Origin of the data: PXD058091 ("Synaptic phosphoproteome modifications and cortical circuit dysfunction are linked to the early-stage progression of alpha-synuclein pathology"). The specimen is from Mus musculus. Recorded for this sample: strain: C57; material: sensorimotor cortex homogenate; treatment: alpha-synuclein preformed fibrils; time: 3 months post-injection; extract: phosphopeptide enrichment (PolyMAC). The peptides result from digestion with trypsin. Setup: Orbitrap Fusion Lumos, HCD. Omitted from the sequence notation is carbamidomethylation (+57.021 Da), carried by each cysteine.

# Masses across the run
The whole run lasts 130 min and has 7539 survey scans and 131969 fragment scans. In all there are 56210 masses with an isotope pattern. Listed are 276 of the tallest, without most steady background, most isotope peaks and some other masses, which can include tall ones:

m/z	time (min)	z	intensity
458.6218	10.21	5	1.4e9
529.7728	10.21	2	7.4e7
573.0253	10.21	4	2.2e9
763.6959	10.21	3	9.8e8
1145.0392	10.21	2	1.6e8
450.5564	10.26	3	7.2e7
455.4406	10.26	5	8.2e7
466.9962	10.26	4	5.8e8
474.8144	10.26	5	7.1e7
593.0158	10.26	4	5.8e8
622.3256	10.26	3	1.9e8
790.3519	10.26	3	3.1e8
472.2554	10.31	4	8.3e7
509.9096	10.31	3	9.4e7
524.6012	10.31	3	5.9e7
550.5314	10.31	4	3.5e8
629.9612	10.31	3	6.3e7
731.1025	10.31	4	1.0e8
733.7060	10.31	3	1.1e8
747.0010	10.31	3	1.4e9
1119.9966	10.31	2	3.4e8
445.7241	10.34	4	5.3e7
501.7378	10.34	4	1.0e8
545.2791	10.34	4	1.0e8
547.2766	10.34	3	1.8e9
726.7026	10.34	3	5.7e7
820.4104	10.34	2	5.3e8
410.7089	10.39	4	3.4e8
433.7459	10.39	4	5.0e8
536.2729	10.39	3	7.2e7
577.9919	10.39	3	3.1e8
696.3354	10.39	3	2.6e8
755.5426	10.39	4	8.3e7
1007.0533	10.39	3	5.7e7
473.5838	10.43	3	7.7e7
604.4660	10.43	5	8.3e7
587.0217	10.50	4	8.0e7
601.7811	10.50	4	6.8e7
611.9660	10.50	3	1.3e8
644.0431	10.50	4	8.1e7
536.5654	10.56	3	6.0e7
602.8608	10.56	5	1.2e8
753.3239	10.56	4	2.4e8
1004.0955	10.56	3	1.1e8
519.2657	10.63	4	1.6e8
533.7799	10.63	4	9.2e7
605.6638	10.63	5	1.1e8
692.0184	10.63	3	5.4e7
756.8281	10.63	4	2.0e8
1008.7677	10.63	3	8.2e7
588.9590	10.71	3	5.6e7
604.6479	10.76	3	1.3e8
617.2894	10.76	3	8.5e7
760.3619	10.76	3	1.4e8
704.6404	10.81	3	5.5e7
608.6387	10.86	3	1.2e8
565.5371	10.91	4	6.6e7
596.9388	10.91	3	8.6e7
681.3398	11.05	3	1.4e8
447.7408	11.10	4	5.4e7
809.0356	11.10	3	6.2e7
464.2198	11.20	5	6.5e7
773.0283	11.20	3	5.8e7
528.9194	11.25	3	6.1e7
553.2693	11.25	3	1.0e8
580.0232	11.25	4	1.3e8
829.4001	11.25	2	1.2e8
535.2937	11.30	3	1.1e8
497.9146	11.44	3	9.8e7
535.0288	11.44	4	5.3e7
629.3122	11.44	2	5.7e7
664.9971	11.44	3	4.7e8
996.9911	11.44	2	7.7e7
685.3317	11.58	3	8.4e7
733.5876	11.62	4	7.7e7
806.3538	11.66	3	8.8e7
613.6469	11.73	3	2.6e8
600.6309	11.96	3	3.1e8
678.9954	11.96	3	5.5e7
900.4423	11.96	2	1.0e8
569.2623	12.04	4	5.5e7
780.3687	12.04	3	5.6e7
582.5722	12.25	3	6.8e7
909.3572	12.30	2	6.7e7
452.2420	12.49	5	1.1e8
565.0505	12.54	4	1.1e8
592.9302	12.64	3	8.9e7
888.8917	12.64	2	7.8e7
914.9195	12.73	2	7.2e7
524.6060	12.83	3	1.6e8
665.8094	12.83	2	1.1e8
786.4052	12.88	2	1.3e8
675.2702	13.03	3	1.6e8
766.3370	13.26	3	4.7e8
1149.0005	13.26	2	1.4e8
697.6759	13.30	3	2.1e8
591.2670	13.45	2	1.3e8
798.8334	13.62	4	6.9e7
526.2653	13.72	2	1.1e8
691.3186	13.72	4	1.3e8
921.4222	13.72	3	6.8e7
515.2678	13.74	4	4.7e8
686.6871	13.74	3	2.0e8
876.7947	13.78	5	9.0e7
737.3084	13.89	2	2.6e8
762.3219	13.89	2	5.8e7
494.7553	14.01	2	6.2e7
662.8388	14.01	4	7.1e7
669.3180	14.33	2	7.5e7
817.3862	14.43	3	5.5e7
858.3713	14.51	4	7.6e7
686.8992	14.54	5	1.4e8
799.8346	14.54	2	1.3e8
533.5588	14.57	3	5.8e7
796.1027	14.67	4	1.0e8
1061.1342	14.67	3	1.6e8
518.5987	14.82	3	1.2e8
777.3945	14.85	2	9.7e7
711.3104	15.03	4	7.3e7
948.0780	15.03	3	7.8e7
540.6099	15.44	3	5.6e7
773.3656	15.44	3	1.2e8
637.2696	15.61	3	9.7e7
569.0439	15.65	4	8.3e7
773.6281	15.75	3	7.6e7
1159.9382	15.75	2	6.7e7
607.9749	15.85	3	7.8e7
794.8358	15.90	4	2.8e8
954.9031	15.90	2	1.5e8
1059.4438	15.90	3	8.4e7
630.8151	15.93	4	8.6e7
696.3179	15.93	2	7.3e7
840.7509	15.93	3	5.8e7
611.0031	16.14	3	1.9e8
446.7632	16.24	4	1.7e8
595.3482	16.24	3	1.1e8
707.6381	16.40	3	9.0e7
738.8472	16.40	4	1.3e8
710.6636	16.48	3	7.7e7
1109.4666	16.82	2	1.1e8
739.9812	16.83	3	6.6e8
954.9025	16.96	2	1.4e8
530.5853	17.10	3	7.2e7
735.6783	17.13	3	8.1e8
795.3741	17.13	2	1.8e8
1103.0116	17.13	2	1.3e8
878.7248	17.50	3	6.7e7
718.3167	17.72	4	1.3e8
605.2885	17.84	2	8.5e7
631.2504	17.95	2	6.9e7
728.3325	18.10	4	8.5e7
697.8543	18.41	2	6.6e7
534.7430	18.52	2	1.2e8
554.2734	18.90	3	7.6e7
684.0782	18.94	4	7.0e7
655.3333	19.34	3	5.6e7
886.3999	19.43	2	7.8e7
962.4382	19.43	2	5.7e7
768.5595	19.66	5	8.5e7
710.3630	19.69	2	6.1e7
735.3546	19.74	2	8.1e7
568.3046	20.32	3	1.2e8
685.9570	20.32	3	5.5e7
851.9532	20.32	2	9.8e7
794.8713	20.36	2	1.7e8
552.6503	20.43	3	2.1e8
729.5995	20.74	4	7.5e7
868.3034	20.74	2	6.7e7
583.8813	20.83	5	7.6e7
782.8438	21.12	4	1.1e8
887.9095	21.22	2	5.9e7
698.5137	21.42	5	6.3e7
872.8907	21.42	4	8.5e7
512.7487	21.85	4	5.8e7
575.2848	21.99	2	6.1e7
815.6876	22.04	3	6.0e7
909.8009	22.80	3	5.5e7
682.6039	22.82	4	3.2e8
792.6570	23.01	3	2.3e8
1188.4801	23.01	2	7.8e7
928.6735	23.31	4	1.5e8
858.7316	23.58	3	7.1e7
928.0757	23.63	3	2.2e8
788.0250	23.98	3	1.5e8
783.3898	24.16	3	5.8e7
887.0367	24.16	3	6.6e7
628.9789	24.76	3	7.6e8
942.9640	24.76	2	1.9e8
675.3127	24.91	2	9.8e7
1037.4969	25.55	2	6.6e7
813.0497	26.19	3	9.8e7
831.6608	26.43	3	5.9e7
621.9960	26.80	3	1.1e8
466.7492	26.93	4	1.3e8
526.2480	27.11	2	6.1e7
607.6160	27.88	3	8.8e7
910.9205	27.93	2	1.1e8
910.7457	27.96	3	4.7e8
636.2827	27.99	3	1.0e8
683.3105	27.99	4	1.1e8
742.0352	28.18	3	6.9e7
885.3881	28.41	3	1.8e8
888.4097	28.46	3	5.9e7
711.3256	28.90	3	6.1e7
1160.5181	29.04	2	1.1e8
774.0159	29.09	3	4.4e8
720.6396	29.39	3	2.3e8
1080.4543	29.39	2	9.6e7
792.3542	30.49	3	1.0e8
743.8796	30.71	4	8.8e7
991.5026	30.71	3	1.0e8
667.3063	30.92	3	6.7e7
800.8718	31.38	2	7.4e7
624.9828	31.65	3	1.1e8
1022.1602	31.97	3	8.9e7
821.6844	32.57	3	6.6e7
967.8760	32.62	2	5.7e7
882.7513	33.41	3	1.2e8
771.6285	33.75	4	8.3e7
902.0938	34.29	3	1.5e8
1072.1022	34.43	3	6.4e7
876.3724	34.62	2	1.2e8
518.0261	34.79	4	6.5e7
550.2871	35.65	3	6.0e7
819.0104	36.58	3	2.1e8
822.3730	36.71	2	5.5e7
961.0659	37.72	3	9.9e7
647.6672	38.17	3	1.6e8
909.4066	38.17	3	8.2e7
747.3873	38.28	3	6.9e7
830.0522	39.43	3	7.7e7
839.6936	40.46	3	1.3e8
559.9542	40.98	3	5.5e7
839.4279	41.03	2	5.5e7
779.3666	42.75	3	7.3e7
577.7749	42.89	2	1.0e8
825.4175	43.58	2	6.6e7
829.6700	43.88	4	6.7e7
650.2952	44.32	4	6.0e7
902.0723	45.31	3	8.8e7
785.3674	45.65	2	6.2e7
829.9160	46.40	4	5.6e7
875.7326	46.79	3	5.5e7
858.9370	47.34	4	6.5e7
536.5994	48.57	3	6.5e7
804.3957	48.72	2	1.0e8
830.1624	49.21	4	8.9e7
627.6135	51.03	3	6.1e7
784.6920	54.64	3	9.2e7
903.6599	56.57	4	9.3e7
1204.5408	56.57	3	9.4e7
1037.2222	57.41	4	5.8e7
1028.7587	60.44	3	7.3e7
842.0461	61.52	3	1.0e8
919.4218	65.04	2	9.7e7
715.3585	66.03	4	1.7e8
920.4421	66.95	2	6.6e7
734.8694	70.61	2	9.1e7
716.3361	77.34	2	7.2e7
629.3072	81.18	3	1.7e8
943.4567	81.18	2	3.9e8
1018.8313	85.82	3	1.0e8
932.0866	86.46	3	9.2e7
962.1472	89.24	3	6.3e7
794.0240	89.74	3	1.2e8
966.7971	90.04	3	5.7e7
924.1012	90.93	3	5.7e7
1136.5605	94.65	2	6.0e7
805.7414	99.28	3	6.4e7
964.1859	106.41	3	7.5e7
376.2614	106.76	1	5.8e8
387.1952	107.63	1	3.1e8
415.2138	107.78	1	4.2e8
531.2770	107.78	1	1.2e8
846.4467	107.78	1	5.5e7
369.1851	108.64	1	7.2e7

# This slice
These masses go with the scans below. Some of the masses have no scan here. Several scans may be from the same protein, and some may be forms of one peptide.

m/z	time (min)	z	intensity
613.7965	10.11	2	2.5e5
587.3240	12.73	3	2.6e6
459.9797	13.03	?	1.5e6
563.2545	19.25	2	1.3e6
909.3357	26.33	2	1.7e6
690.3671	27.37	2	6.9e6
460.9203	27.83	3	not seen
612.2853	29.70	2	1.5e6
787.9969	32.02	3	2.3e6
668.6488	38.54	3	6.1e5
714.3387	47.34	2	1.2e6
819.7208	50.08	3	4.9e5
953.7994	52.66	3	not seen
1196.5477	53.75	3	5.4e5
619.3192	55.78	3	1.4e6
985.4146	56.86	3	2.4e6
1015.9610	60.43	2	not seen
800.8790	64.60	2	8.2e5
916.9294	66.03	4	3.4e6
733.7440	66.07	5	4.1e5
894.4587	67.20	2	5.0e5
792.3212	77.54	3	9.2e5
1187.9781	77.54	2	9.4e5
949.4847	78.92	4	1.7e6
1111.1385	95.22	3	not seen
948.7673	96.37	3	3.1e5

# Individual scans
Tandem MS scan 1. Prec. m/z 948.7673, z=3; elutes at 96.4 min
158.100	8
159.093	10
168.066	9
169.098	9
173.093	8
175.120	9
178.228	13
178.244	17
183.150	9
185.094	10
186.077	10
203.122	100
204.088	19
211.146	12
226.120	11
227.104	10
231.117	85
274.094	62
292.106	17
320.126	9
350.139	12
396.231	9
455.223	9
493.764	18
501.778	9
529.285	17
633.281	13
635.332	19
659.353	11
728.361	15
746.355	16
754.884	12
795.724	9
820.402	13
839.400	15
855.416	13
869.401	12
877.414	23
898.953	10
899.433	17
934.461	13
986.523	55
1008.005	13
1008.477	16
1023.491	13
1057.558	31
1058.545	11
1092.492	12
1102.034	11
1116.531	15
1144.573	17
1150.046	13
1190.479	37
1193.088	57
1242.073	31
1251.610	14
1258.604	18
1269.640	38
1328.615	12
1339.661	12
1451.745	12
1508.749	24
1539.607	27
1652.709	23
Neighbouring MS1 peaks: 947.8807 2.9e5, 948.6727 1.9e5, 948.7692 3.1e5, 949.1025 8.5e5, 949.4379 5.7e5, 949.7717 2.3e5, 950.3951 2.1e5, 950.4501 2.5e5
Interpretation: MVMPSWFDLMGLS[Phospho]PDAPEDEAGIKK (confidence 0.90)
Fragment annotation: 986.523 is y9+, 493.764 is y9++, 1057.558 is y10+, 529.285 is y10++, 1269.640 is y12+, 635.332 is y12++, 869.401 is y16++, 1150.046 is y20++, 1242.073 is y22++, 231.117 is b2+, 1451.745 is y14-H3PO4+, 754.884 is y15-H3PO4++, 820.402 is y16-H3PO4++, 934.461 is y18-H3PO4++, 1008.005 is y19-H3PO4++, 1144.573 is y21-H3PO4++, 1193.088 is y22-H3PO4++, 1258.604 is y23-H3PO4++, 203.122 is a2+, 169.098 is int. AP, 185.094 is int. PS, 227.104 is int. PE, 746.355 is int. PSWFDL, 159.093 is immonium W

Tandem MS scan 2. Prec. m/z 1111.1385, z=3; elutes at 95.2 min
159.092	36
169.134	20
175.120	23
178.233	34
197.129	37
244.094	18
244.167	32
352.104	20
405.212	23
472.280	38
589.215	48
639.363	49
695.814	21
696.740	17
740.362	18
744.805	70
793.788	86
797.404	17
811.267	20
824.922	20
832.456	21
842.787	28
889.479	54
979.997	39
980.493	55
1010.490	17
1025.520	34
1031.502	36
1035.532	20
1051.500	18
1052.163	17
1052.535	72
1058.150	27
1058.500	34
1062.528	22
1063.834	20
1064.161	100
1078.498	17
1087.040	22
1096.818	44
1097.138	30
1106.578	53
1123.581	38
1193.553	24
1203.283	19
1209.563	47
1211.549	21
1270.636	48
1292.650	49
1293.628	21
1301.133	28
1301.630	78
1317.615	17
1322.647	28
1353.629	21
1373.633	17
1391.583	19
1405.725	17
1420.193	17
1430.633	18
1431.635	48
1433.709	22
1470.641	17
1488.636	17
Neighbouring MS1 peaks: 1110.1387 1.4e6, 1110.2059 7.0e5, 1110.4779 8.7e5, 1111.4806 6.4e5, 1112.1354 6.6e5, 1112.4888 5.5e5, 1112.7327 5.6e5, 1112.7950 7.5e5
Interpretation: [Acetyl]-AS[Phospho]SDCEGHAGQEGETFLYFAYGSNLLTER (confidence 0.45) or [Acetyl]-ASS[Phospho]DCEGHAGQEGETFLYFAYGSNLLTER (confidence 0.40)
Positional isomers that this scan does not fully resolve.
Fragment annotation under the best match: 175.120 is y1+, 405.212 is y3+, 832.456 is y7+, 889.479 is y8+, 1052.535 is y9+, 1123.581 is y10+, 1433.709 is y12+, 811.267 is b15-NH3++

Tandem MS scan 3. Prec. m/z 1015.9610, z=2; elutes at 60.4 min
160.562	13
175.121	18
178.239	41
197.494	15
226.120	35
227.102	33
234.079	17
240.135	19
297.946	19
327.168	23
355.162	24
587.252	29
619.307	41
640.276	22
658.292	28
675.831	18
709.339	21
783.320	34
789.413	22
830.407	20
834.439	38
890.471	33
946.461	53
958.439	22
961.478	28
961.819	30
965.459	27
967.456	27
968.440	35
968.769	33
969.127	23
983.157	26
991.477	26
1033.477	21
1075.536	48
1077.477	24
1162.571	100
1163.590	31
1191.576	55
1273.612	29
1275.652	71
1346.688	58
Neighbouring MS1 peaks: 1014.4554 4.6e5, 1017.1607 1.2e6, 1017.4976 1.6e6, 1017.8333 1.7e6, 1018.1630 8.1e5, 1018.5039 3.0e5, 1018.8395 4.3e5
Interpretation: GSMES[Phospho]LALSNATGLSAEGGAK (confidence 0.70) or GS[Phospho]MESLALSNATGLSAEGGAK (confidence 0.20)
Positional isomers that this scan does not fully resolve.
Fragment annotation under the best match: 619.307 is y7+, 789.413 is y9+, 890.471 is y10+, 961.478 is y11+, 1075.536 is y12+, 1162.571 is y13+, 1275.652 is y14+, 1346.688 is y15+, 587.252 is b6-H3PO4+, 658.292 is b7-H3PO4+

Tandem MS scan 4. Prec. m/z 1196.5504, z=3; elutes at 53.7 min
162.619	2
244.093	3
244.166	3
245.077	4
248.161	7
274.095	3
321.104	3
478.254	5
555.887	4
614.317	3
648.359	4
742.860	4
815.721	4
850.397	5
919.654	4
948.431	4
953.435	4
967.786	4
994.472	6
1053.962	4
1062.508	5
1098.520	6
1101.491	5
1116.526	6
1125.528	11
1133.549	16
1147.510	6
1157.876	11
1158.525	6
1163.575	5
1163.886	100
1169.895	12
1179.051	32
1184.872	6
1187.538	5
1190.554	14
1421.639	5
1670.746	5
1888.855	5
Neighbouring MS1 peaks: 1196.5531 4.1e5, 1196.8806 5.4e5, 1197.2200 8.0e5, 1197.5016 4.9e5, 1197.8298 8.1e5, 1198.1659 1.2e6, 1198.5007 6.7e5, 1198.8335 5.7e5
Interpretation: DELSLEDSSRGESPVTADVSRGS[Phospho]PECVGLTETK (confidence 0.50) or DELSLEDSSRGESPVTADVS[Phospho]RGSPECVGLTETK (confidence 0.10)
Positional isomers that this scan does not fully resolve.
Fragment annotation under the best match: 248.161 is y2+, 478.254 is y4+, 648.359 is y6+, 1133.549 is y10+, 850.397 is y15++, 245.077 is b2+, 1888.855 is b18+, 994.472 is b19++, 1670.746 is b31++, 1116.526 is y10-NH3+, 1179.051 is b23-H3PO4++, 1421.639 is b27-H3PO4++, 1163.886 is p-H3PO4+++, 1190.554 is p-H2O+++

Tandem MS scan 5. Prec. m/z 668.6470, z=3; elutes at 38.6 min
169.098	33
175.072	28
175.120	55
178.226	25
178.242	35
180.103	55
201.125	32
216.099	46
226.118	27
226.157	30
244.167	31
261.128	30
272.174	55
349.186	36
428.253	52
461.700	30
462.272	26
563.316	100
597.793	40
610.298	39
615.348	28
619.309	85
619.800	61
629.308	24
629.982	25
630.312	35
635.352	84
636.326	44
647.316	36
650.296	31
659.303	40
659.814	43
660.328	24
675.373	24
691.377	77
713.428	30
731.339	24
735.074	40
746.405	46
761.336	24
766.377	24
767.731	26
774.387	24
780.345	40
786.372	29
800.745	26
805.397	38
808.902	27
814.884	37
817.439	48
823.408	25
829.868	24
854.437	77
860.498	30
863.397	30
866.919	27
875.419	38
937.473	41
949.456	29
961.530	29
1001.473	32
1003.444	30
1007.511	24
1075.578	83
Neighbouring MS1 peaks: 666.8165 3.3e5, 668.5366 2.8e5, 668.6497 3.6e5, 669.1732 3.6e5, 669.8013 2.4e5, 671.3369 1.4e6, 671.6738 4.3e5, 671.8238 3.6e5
Interpretation: KPS[Phospho]PPSSLEM[Oxidation]YQTLSSR (confidence 0.75) or KPSPPSS[Phospho]LEM[Oxidation]YQTLSSR (confidence 0.10) or KPSPPS[Phospho]SLEM[Oxidation]YQTLSSR (confidence 0.10)
Positional isomers that this scan does not fully resolve.
Fragment annotation under the best match: 175.120 is y1+, 349.186 is y3+, 462.272 is y4+, 563.316 is y5+, 691.377 is y6+, 854.437 is y7+, 1001.473 is y8+, 226.157 is b2+, 761.336 is b7+, 1003.444 is b9+, 937.473 is y8-CH4SO+, 647.316 is p-CH4SO+++

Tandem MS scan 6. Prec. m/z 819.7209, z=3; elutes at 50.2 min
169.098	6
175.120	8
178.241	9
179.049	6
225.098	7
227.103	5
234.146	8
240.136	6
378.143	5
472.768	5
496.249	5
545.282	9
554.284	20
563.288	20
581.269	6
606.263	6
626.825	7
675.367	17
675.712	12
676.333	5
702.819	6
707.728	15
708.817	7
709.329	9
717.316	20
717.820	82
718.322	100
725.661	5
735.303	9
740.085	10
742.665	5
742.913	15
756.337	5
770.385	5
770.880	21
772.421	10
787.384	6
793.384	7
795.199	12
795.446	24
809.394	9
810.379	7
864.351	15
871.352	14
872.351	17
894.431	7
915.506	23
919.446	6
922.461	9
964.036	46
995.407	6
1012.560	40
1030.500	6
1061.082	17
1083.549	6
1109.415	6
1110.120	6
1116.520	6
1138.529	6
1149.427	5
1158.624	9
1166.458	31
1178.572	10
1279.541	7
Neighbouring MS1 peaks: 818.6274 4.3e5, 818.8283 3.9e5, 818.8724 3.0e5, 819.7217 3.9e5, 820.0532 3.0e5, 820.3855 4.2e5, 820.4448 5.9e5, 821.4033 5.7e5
Interpretation: SHTVAAQGGINAALGNMEEDNW[Oxidation]R (confidence 0.98)
Fragment annotation: 175.120 is y1+, 606.263 is y4+, 735.303 is y5+, 864.351 is y6+, 995.407 is y7+, 1109.415 is y8+, 1166.458 is y9+, 1279.541 is y10+, 225.098 is b2+, 496.249 is b5+, 809.394 is b9+, 922.461 is b10+, 554.284 is b12++, 1178.572 is b13+, 1149.427 is y9-NH3+, 545.282 is b12-H2O++

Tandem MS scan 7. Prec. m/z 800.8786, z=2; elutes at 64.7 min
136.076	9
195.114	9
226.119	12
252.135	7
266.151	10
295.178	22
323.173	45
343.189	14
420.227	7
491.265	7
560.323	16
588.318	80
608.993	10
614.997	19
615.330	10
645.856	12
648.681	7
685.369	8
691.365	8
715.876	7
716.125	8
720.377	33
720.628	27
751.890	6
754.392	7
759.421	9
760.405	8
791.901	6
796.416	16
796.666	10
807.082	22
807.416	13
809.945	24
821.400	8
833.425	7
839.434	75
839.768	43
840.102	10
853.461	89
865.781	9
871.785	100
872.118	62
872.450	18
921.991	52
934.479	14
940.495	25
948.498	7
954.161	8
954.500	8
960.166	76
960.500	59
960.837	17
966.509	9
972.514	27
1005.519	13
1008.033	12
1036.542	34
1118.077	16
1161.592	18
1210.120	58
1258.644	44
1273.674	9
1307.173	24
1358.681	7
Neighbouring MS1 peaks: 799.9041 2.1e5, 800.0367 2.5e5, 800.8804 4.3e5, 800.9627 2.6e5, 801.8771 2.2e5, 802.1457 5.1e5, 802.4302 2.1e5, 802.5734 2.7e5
Interpretation: T[Phospho]VSDLALQNAFGER (confidence 0.45) or TVS[Phospho]DLALQNAFGER (confidence 0.15)
Positional isomers that this scan does not fully resolve.
Fragment annotation under the best match: 821.400 is y7+, 934.479 is y8+, 1005.519 is y9+, 751.890 is p-H3PO4++

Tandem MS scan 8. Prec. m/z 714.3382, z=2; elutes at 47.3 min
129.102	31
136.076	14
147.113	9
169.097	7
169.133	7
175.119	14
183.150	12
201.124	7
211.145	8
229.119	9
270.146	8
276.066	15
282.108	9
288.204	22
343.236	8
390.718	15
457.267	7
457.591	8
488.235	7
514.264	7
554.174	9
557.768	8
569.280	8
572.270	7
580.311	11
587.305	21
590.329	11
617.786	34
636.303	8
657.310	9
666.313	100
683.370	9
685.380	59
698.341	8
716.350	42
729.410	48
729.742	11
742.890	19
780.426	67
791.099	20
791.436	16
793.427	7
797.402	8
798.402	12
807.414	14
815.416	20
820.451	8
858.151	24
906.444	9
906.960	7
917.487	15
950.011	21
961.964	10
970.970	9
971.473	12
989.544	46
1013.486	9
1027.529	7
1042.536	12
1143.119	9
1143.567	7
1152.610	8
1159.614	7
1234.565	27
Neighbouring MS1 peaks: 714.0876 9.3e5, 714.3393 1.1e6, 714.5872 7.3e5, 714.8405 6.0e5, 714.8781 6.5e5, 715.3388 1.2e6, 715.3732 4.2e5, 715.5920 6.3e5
Interpretation: DCYPVQETFIR (confidence 0.90)
Fragment annotation: 175.119 is y1+, 288.204 is y2+, 793.427 is y6+, 989.544 is y8+, 1152.610 is y9+, 276.066 is b2+, 136.076 is immonium Y

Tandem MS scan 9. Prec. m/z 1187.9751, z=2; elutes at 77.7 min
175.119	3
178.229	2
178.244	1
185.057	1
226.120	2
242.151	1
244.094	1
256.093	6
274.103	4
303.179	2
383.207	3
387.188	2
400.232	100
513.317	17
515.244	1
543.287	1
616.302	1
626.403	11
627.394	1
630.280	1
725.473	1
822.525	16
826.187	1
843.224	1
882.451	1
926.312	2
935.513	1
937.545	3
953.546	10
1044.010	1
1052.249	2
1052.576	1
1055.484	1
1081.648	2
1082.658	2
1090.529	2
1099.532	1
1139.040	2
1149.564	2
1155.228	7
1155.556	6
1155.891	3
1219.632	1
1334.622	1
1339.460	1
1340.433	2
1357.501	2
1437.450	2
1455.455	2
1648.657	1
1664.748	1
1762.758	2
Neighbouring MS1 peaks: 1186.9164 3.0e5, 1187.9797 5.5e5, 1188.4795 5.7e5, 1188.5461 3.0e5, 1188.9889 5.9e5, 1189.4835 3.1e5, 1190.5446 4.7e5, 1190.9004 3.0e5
Interpretation: DSALQDT[Phospho]DDS[Phospho]DDDPVLIPGAR (confidence 0.99)
Fragment annotation: 175.119 is y1+, 303.179 is y3+, 400.232 is y4+, 513.317 is y5+, 626.403 is y6+, 725.473 is y7+, 822.525 is y8+, 937.545 is y9+, 1052.576 is y10+, 1334.622 is y12+, 274.103 is b3+, 387.188 is b4+, 515.244 is b5+, 630.280 is b6+, 926.312 is b8+, 383.207 is y4-NH3+, 185.057 is b2-H2O+, 256.093 is b3-H2O+, 1340.433 is b12-H3PO4+, 1455.455 is b13-H3PO4+, 226.120 is int. PGA, 242.151 is int. LQ, 244.094 is int. QD

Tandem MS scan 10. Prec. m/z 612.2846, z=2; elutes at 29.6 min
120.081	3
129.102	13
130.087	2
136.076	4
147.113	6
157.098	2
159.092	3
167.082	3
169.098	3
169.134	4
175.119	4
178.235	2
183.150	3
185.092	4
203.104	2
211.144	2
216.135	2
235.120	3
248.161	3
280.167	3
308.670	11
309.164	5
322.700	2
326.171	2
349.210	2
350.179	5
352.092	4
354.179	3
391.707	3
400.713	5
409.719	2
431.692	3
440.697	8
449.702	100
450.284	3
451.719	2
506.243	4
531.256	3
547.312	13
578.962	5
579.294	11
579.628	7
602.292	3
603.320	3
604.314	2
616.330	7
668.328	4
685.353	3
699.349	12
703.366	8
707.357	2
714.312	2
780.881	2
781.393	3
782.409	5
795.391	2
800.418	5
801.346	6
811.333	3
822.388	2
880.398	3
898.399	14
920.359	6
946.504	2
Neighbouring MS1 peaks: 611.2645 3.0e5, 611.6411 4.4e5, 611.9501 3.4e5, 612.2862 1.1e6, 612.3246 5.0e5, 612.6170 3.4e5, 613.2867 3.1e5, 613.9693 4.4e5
Interpretation: [Gln->pyro-Glu]-QTLPSS[Phospho]PTTTK (confidence 0.99)
Fragment annotation: 147.113 is y1+, 248.161 is y2+, 349.210 is y3+, 547.312 is y5+, 714.312 is y6+, 801.346 is y7+, 898.399 is y8+, 449.702 is y8++, 506.243 is y9++, 326.171 is b3+, 129.102 is y1-H2O+, 130.087 is y1-NH3+, 616.330 is y6-H3PO4+, 308.670 is y6-H3PO4++, 703.366 is y7-H3PO4+, 800.418 is y8-H3PO4+, 880.398 is y8-H2O+, 400.713 is y8-H3PO4++, 440.697 is y8-H2O++, 185.092 is a2+, 183.150 is int. LP-CO, 203.104 is int. TT, 211.144 is int. LP, 352.092 is int. PSS[Phospho]

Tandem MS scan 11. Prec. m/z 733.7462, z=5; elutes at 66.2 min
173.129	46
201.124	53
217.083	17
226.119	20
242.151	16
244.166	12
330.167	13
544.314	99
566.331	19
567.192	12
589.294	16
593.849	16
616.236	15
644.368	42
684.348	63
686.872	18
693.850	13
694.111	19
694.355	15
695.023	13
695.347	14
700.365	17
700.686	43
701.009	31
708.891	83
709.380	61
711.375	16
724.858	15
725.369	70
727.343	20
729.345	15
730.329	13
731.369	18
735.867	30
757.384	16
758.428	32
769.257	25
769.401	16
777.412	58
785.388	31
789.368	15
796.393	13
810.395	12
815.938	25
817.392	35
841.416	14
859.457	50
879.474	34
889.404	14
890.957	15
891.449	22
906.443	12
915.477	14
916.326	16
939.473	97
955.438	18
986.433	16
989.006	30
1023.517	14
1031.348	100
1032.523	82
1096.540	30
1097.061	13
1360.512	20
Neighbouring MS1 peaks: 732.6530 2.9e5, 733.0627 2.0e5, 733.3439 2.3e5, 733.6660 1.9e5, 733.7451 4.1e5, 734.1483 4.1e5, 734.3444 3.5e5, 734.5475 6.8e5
Interpretation: RGS[Phospho]DASDFDISEIQSVCSDVETVPQTHRPVPR (confidence 0.90) or RGSDAS[Phospho]DFDISEIQSVCSDVETVPQTHRPVPR (confidence 0.05)
Positional isomers that this scan does not fully resolve.
Fragment annotation under the best match: 544.314 is y9++, 593.849 is y10++, 644.368 is y11++, 708.891 is y12++, 758.428 is y13++, 815.938 is y14++, 859.457 is y15++, 939.473 is y16++, 989.006 is y17++, 1032.523 is y18++, 1096.540 is y19++, 731.369 is y19+++, 567.192 is b5+, 769.257 is b7+, 916.326 is b8+, 1031.348 is b9+, 616.236 is b11++, 1360.512 is b12+, 1023.517 is y18-H2O++, 730.329 is p-NH3^5, 173.129 is int. IS-CO, 201.124 is int. IS, 217.083 is int. SE, 226.119 is int. PQ, 242.151 is int. IQ, 330.167 is int. ISE

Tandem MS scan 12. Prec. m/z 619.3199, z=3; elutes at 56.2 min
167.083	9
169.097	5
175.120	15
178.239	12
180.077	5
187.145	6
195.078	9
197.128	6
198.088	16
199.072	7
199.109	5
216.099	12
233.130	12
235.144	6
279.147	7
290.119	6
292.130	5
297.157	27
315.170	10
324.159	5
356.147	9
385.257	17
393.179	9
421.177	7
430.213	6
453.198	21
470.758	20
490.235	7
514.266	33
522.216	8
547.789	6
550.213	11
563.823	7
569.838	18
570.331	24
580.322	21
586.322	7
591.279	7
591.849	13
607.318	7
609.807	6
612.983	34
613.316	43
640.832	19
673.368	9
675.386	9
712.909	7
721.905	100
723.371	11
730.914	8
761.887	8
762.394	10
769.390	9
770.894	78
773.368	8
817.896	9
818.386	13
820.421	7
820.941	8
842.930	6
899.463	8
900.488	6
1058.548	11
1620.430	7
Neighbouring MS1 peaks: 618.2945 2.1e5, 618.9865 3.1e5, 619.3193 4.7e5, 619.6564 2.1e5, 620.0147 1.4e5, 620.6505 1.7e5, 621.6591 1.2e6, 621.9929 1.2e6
Interpretation: QSVPYGMATVIRS[Phospho]PLR isolated at M+1 (confidence 0.85) or QSVPYGMAT[Phospho]VIRSPLR isolated at M+1 (confidence 0.05)
Positional isomers that this scan does not fully resolve.
Fragment annotation under the best match: 175.120 is y1+, 385.257 is y3+, 640.832 is y11++, 770.894 is y13++, 514.266 is y13+++, 820.421 is y14++, 216.099 is b2+, 315.170 is b3+, 591.849 is y11-H3PO4++, 673.368 is y12-H3PO4++, 721.905 is y13-H3PO4++, 761.887 is y13-H2O++, 198.088 is b2-H2O+, 199.072 is b2-NH3+, 297.157 is b3-H2O+, 586.322 is p-H3PO4+++, 612.983 is p-H2O+++, 613.316 is p-NH3+++, 197.128 is int. VP, 762.394 is y13-H2O++ 13C

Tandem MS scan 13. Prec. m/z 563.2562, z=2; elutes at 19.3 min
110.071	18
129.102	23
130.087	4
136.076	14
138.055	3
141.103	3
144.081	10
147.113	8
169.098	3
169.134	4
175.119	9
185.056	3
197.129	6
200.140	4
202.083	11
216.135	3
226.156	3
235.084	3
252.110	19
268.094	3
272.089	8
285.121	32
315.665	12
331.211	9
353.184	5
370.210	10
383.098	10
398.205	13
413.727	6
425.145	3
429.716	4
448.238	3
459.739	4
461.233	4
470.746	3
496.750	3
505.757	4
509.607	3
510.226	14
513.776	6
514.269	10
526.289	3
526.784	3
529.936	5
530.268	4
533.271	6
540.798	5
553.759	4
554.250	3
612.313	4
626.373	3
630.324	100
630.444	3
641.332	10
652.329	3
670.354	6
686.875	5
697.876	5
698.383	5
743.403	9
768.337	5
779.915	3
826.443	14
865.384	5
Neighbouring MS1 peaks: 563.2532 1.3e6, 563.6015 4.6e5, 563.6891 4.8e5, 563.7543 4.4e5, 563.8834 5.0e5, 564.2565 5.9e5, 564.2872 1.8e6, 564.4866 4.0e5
Interpretation: SNT[Phospho]LPSDVGR (confidence 0.99)
Fragment annotation: 175.119 is y1+, 331.211 is y3+, 533.271 is y5+, 630.324 is y6+, 315.665 is y6++, 743.403 is y7+, 202.083 is b2+, 383.098 is b3+, 612.313 is y6-H2O+, 826.443 is y8-H3PO4+, 413.727 is y8-H3PO4++, 470.746 is y9-H3PO4++, 185.056 is b2-NH3+, 285.121 is b3-H3PO4+, 398.205 is b4-H3PO4+, 514.269 is p-H3PO4++, 554.250 is p-H2O++

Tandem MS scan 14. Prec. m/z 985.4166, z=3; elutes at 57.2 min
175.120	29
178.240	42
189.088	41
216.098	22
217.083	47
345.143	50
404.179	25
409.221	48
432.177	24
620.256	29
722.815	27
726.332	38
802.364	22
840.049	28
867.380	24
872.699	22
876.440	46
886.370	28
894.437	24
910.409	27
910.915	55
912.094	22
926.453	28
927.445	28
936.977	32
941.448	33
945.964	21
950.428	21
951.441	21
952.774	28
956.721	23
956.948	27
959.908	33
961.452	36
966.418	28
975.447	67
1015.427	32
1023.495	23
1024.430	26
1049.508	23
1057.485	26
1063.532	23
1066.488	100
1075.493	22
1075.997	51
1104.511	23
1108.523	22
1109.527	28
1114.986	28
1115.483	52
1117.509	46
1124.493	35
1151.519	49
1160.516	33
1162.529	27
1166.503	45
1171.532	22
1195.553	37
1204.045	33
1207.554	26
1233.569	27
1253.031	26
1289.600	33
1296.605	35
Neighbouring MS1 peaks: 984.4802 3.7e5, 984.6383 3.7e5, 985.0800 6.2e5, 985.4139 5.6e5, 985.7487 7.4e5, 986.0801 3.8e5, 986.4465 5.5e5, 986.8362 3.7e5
Interpretation: no peptide assigned

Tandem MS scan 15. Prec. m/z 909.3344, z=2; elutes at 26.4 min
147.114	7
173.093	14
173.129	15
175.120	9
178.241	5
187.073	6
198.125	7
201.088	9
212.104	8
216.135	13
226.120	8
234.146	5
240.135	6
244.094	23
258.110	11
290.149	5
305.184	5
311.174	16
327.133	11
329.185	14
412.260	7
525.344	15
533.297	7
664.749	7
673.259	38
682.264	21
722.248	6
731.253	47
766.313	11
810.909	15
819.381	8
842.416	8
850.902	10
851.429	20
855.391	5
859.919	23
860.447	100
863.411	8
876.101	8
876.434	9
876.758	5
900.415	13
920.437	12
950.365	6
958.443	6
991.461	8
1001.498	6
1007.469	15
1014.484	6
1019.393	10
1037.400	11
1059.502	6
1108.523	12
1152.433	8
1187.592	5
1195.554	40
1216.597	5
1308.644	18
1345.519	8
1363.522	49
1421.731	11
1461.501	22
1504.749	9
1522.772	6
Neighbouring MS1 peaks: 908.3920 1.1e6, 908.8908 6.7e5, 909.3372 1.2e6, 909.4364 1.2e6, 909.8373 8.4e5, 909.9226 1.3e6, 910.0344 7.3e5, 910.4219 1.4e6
Interpretation: ADGIPNDSS[Phospho]DSEMEDR (confidence 0.70) or ADGIPNDS[Phospho]SDSEMEDR (confidence 0.20)
Positional isomers that this scan does not fully resolve.
Fragment annotation under the best match: 175.120 is y1+, 290.149 is y2+, 766.313 is y6+, 1461.501 is y12+, 731.253 is y12++, 187.073 is b2+, 244.094 is b3+, 950.365 is y8-H3PO4+, 1037.400 is y9-H3PO4+, 1152.433 is y10-H3PO4+, 1363.522 is y12-H3PO4+, 682.264 is y12-H3PO4++, 722.248 is y12-H2O++, 327.133 is int. PND

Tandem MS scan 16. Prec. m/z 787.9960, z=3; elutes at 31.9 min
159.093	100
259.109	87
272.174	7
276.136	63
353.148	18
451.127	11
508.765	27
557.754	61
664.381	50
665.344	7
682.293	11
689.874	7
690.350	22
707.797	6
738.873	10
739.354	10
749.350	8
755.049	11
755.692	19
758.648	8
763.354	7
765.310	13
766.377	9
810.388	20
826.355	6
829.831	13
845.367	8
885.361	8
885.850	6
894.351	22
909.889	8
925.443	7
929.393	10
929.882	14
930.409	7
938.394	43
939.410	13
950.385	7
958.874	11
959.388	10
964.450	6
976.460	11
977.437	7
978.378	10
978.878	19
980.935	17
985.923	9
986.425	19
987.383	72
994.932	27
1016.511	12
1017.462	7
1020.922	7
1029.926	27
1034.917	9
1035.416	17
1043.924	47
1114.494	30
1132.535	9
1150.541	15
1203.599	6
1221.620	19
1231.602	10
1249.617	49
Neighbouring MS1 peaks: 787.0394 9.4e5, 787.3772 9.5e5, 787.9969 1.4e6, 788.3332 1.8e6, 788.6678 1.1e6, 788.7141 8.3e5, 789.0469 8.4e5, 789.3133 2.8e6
Interpretation: SNQTNHKPS[Phospho]PDQDEEEGIWA (confidence 0.99)
Fragment annotation: 276.136 is y2+, 682.293 is b6+, 810.388 is b7+, 707.797 is b12++, 765.310 is b13++, 829.831 is b14++, 894.351 is b15++, 958.874 is b16++, 987.383 is b17++, 1043.924 is b18++, 976.460 is b9-H3PO4+, 845.367 is b15-H3PO4++, 909.889 is b16-H3PO4++, 938.394 is b17-H3PO4++, 978.378 is b17-H2O++, 978.878 is b17-NH3++, 994.932 is b18-H3PO4++, 1034.917 is b18-H2O++, 1035.416 is b18-NH3++, 159.093 is immonium W

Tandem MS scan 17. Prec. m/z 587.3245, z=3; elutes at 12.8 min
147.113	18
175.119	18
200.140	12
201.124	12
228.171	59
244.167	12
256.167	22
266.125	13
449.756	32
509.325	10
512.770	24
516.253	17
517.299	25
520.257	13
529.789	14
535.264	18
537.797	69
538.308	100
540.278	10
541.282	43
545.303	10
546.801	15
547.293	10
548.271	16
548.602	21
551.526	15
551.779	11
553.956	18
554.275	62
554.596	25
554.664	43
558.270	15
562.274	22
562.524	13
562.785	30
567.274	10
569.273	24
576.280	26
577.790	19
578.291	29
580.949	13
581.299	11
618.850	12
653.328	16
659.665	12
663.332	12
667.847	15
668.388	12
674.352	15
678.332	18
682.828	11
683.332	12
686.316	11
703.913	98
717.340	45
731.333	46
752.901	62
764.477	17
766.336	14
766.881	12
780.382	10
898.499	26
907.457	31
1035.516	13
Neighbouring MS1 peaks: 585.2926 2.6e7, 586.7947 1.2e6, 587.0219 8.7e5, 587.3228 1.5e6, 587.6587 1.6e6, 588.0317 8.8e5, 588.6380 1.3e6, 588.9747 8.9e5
Interpretation: no confident match

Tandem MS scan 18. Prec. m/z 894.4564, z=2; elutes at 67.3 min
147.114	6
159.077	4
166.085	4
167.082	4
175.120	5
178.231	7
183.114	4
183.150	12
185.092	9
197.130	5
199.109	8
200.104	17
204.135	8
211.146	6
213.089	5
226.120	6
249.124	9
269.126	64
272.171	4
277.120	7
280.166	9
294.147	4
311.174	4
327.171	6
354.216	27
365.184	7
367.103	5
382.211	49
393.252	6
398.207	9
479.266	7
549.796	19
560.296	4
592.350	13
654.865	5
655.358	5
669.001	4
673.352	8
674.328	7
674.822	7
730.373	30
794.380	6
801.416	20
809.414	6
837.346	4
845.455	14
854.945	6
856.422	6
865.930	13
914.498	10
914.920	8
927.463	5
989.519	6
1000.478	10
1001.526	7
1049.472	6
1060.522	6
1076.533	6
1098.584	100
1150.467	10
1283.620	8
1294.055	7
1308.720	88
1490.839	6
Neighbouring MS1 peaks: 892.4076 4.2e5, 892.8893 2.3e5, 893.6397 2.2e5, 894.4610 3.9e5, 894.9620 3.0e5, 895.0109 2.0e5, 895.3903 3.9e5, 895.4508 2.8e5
Interpretation: AQS[Phospho]LPLPSLAGPDASVGK (confidence 0.99)
Fragment annotation: 147.114 is y1+, 204.135 is y2+, 673.352 is y7+, 730.373 is y8+, 801.416 is y9+, 914.498 is y10+, 1001.526 is y11+, 1098.584 is y12+, 549.796 is y12++, 1308.720 is y14+, 654.865 is y14++, 200.104 is b2+, 367.103 is b3+, 1490.839 is y16-H3PO4+, 269.126 is b3-H3PO4+, 382.211 is b4-H3PO4+, 479.266 is b5-H3PO4+, 592.350 is b6-H3PO4+, 159.077 is int. AS, 167.082 is int. PS-H2O, 183.150 is int. LP-CO, 185.092 is int. PS, 211.146 is int. LP, 213.089 is int. PD, 226.120 is int. AGP

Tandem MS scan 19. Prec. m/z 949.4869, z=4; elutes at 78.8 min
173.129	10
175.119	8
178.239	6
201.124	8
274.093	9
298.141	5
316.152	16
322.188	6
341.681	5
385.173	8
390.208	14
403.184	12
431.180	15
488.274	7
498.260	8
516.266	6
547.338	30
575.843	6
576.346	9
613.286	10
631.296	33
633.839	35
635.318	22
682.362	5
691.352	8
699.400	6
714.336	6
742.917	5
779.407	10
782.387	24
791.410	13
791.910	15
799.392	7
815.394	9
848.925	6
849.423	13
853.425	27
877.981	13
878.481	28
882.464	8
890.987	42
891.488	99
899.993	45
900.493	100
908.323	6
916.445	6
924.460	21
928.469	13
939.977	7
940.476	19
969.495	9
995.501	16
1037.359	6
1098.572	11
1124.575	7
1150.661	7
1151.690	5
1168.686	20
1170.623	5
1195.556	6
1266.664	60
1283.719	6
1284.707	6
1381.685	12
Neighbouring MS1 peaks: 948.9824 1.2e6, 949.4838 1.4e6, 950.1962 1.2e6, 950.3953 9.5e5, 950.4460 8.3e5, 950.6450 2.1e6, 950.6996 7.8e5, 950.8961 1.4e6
Interpretation: not identified

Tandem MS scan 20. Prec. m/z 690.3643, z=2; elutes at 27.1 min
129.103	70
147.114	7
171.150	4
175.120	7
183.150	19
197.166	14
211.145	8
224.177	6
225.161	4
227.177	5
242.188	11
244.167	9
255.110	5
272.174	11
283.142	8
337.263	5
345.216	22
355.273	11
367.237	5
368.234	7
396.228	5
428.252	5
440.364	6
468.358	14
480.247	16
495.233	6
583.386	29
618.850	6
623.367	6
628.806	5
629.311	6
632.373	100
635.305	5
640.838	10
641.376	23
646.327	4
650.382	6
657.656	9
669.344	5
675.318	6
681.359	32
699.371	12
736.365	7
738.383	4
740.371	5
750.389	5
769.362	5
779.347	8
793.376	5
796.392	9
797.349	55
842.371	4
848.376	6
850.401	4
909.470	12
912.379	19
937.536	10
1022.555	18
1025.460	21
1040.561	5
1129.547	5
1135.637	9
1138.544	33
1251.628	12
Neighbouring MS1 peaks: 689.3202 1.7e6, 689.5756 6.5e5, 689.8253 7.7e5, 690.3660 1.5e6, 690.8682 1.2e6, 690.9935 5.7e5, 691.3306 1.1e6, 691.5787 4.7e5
Interpretation: KLLLDPSST[Phospho]PTK (confidence 0.80) or KLLLDPSS[Phospho]TPTK (confidence 0.15) or KLLLDPS[Phospho]STPTK (confidence 0.05)
Positional isomers that this scan does not fully resolve.
Fragment annotation under the best match: 147.114 is y1+, 345.216 is y3+, 797.349 is y7+, 912.379 is y8+, 1025.460 is y9+, 1138.544 is y10+, 1251.628 is y11+, 242.188 is b2+, 355.273 is b3+, 468.358 is b4+, 583.386 is b5+, 129.103 is y1-H2O+, 428.252 is y4-H3PO4+, 699.371 is y7-H3PO4+, 1040.561 is y10-H3PO4+, 224.177 is b2-H2O+, 225.161 is b2-NH3+, 337.263 is b3-H2O+, 937.536 is b9-H3PO4+, 1135.637 is b11-H3PO4+, 440.364 is a4+, 641.376 is p-H3PO4++, 681.359 is p-H2O++, 227.177 is int. LL

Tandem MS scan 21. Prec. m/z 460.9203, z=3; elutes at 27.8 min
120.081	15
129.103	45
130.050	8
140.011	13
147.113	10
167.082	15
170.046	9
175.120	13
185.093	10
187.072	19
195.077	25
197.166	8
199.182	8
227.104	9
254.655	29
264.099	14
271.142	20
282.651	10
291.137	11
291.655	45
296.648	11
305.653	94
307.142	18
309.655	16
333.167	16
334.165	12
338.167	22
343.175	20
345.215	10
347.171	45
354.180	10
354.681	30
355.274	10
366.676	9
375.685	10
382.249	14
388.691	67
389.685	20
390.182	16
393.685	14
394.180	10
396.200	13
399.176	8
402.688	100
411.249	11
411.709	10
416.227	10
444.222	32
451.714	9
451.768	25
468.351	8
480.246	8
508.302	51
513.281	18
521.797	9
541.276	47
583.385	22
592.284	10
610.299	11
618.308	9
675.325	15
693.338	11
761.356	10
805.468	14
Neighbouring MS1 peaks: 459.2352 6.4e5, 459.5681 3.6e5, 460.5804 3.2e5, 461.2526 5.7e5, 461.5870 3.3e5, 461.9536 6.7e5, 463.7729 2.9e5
Interpretation: no confident match

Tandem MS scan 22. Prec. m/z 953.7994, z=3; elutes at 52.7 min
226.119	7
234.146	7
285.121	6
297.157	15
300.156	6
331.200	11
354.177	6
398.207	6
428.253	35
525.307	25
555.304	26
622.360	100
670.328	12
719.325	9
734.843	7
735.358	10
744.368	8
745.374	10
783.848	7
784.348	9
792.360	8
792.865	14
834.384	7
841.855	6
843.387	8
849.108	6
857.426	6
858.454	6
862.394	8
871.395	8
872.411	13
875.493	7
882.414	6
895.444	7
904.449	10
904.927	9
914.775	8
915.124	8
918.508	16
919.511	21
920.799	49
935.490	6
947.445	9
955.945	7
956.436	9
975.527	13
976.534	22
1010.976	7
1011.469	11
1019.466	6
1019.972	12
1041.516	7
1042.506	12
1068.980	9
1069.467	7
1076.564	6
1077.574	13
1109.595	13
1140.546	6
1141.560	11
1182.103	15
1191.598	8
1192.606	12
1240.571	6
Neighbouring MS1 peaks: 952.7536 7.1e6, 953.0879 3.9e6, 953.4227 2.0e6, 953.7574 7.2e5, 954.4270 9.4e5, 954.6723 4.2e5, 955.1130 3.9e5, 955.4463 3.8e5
Interpretation: S[Phospho]QSLPHSATVTLSGTSDPHALADSALSK isolated at M+1 (confidence 0.80) or SQS[Phospho]LPHSATVTLSGTSDPHALADSALSK isolated at M+1 (confidence 0.05)
Positional isomers that this scan does not fully resolve.
Fragment annotation under the best match: 234.146 is y2+, 875.493 is y9+, 1109.595 is y11+, 555.304 is y11++, 735.358 is y15++, 935.490 is y19++, 1182.103 is y24++, 858.454 is y9-NH3+, 285.121 is b3-H3PO4+, 398.207 is b4-H3PO4+, 1019.466 is b20-NH3++, 920.799 is p-H3PO4+++, 947.445 is p-H2O+++, 300.156 is int. LAD, 1019.972 is b20-NH3++ 13C

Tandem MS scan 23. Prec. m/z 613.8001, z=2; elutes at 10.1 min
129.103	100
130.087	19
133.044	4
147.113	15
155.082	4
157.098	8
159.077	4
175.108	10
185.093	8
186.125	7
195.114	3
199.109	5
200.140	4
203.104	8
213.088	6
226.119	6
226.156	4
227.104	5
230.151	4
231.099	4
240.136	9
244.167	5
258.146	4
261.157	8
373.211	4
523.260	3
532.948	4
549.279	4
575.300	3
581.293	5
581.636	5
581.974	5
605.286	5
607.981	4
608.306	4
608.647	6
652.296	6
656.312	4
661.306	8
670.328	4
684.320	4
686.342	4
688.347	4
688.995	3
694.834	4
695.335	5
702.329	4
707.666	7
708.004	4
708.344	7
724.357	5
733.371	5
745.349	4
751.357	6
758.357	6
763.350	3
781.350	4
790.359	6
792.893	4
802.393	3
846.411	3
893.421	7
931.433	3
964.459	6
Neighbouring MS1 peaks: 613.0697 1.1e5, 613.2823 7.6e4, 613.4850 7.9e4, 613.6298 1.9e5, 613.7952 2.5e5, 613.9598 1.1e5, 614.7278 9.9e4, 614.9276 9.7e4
Interpretation: DKRDTSNFDK isolated at M+1 (confidence 0.70)
Fragment annotation: 147.113 is y1+, 523.260 is y4+, 964.459 is b8+, 129.103 is y1-H2O+, 130.087 is y1-NH3+, 226.119 is b2-H2O+, 227.104 is b2-NH3+

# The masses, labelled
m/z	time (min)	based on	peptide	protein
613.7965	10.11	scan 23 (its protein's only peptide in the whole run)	DKRDTSNFDK isolated at M+1 (uncertain)	Prkcb, if the peptide is right (rests on one peptide)
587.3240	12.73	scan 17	no label	-
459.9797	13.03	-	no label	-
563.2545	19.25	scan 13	SNT[Phospho]LPSDVGR	Grip1
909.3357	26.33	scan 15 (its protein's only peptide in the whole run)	ADGIPNDSS[Phospho]DSEMEDR (site uncertain)	Ythdc2 (rests on one peptide)
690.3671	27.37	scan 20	KLLLDPSST[Phospho]PTK (site uncertain)	Lamtor1
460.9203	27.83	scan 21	no label	-
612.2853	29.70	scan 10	[Gln->pyro-Glu]-QTLPSS[Phospho]PTTTK	Nova1
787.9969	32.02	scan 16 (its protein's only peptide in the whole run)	SNQTNHKPS[Phospho]PDQDEEEGIWA	Erc1 (or a close relative) (rests on one peptide)
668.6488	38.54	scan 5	KPS[Phospho]PPSSLEM[Oxidation]YQTLSSR (site uncertain)	Stim2
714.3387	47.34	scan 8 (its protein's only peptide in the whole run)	DCYPVQETFIR	Epdr1 (rests on one peptide)
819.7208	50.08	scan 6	SHTVAAQGGINAALGNMEEDNW[Oxidation]R	Sdha
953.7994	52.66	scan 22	S[Phospho]QSLPHSATVTLSGTSDPHALADSALSK isolated at M+1 (site uncertain)	Tbc1d22a
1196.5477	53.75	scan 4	DELSLEDSSRGESPVTADVSRGS[Phospho]PECVGLTETK (uncertain)	Stim2, if the peptide is right
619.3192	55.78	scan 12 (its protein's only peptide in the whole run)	QSVPYGMATVIRS[Phospho]PLR isolated at M+1 (site uncertain)	Jph1 (rests on one peptide)
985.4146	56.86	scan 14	no label	-
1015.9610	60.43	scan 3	GSMES[Phospho]LALSNATGLSAEGGAK (site uncertain)	Prickle2
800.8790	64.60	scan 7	T[Phospho]VSDLALQNAFGER (only a guess)	Prickle2, if the peptide is right
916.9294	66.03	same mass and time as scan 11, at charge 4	RGS[Phospho]DASDFDISEIQSVCSDVETVPQTHRPVPR (site uncertain)	Dst
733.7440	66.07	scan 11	RGS[Phospho]DASDFDISEIQSVCSDVETVPQTHRPVPR (site uncertain)	Dst
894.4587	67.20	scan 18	AQS[Phospho]LPLPSLAGPDASVGK	Sptb
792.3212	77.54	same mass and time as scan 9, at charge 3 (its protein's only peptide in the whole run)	DSALQDT[Phospho]DDS[Phospho]DDDPVLIPGAR	Dcaf6 (rests on one peptide)
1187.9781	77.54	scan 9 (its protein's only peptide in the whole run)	DSALQDT[Phospho]DDS[Phospho]DDDPVLIPGAR	Dcaf6 (rests on one peptide)
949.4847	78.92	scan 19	no label	-
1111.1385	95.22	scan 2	[Acetyl]-AS[Phospho]SDCEGHAGQEGETFLYFAYGSNLLTER (site uncertain)	Ggct
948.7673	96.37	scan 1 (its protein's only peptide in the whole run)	MVMPSWFDLMGLS[Phospho]PDAPEDEAGIKK	Lypla2 (rests on one peptide)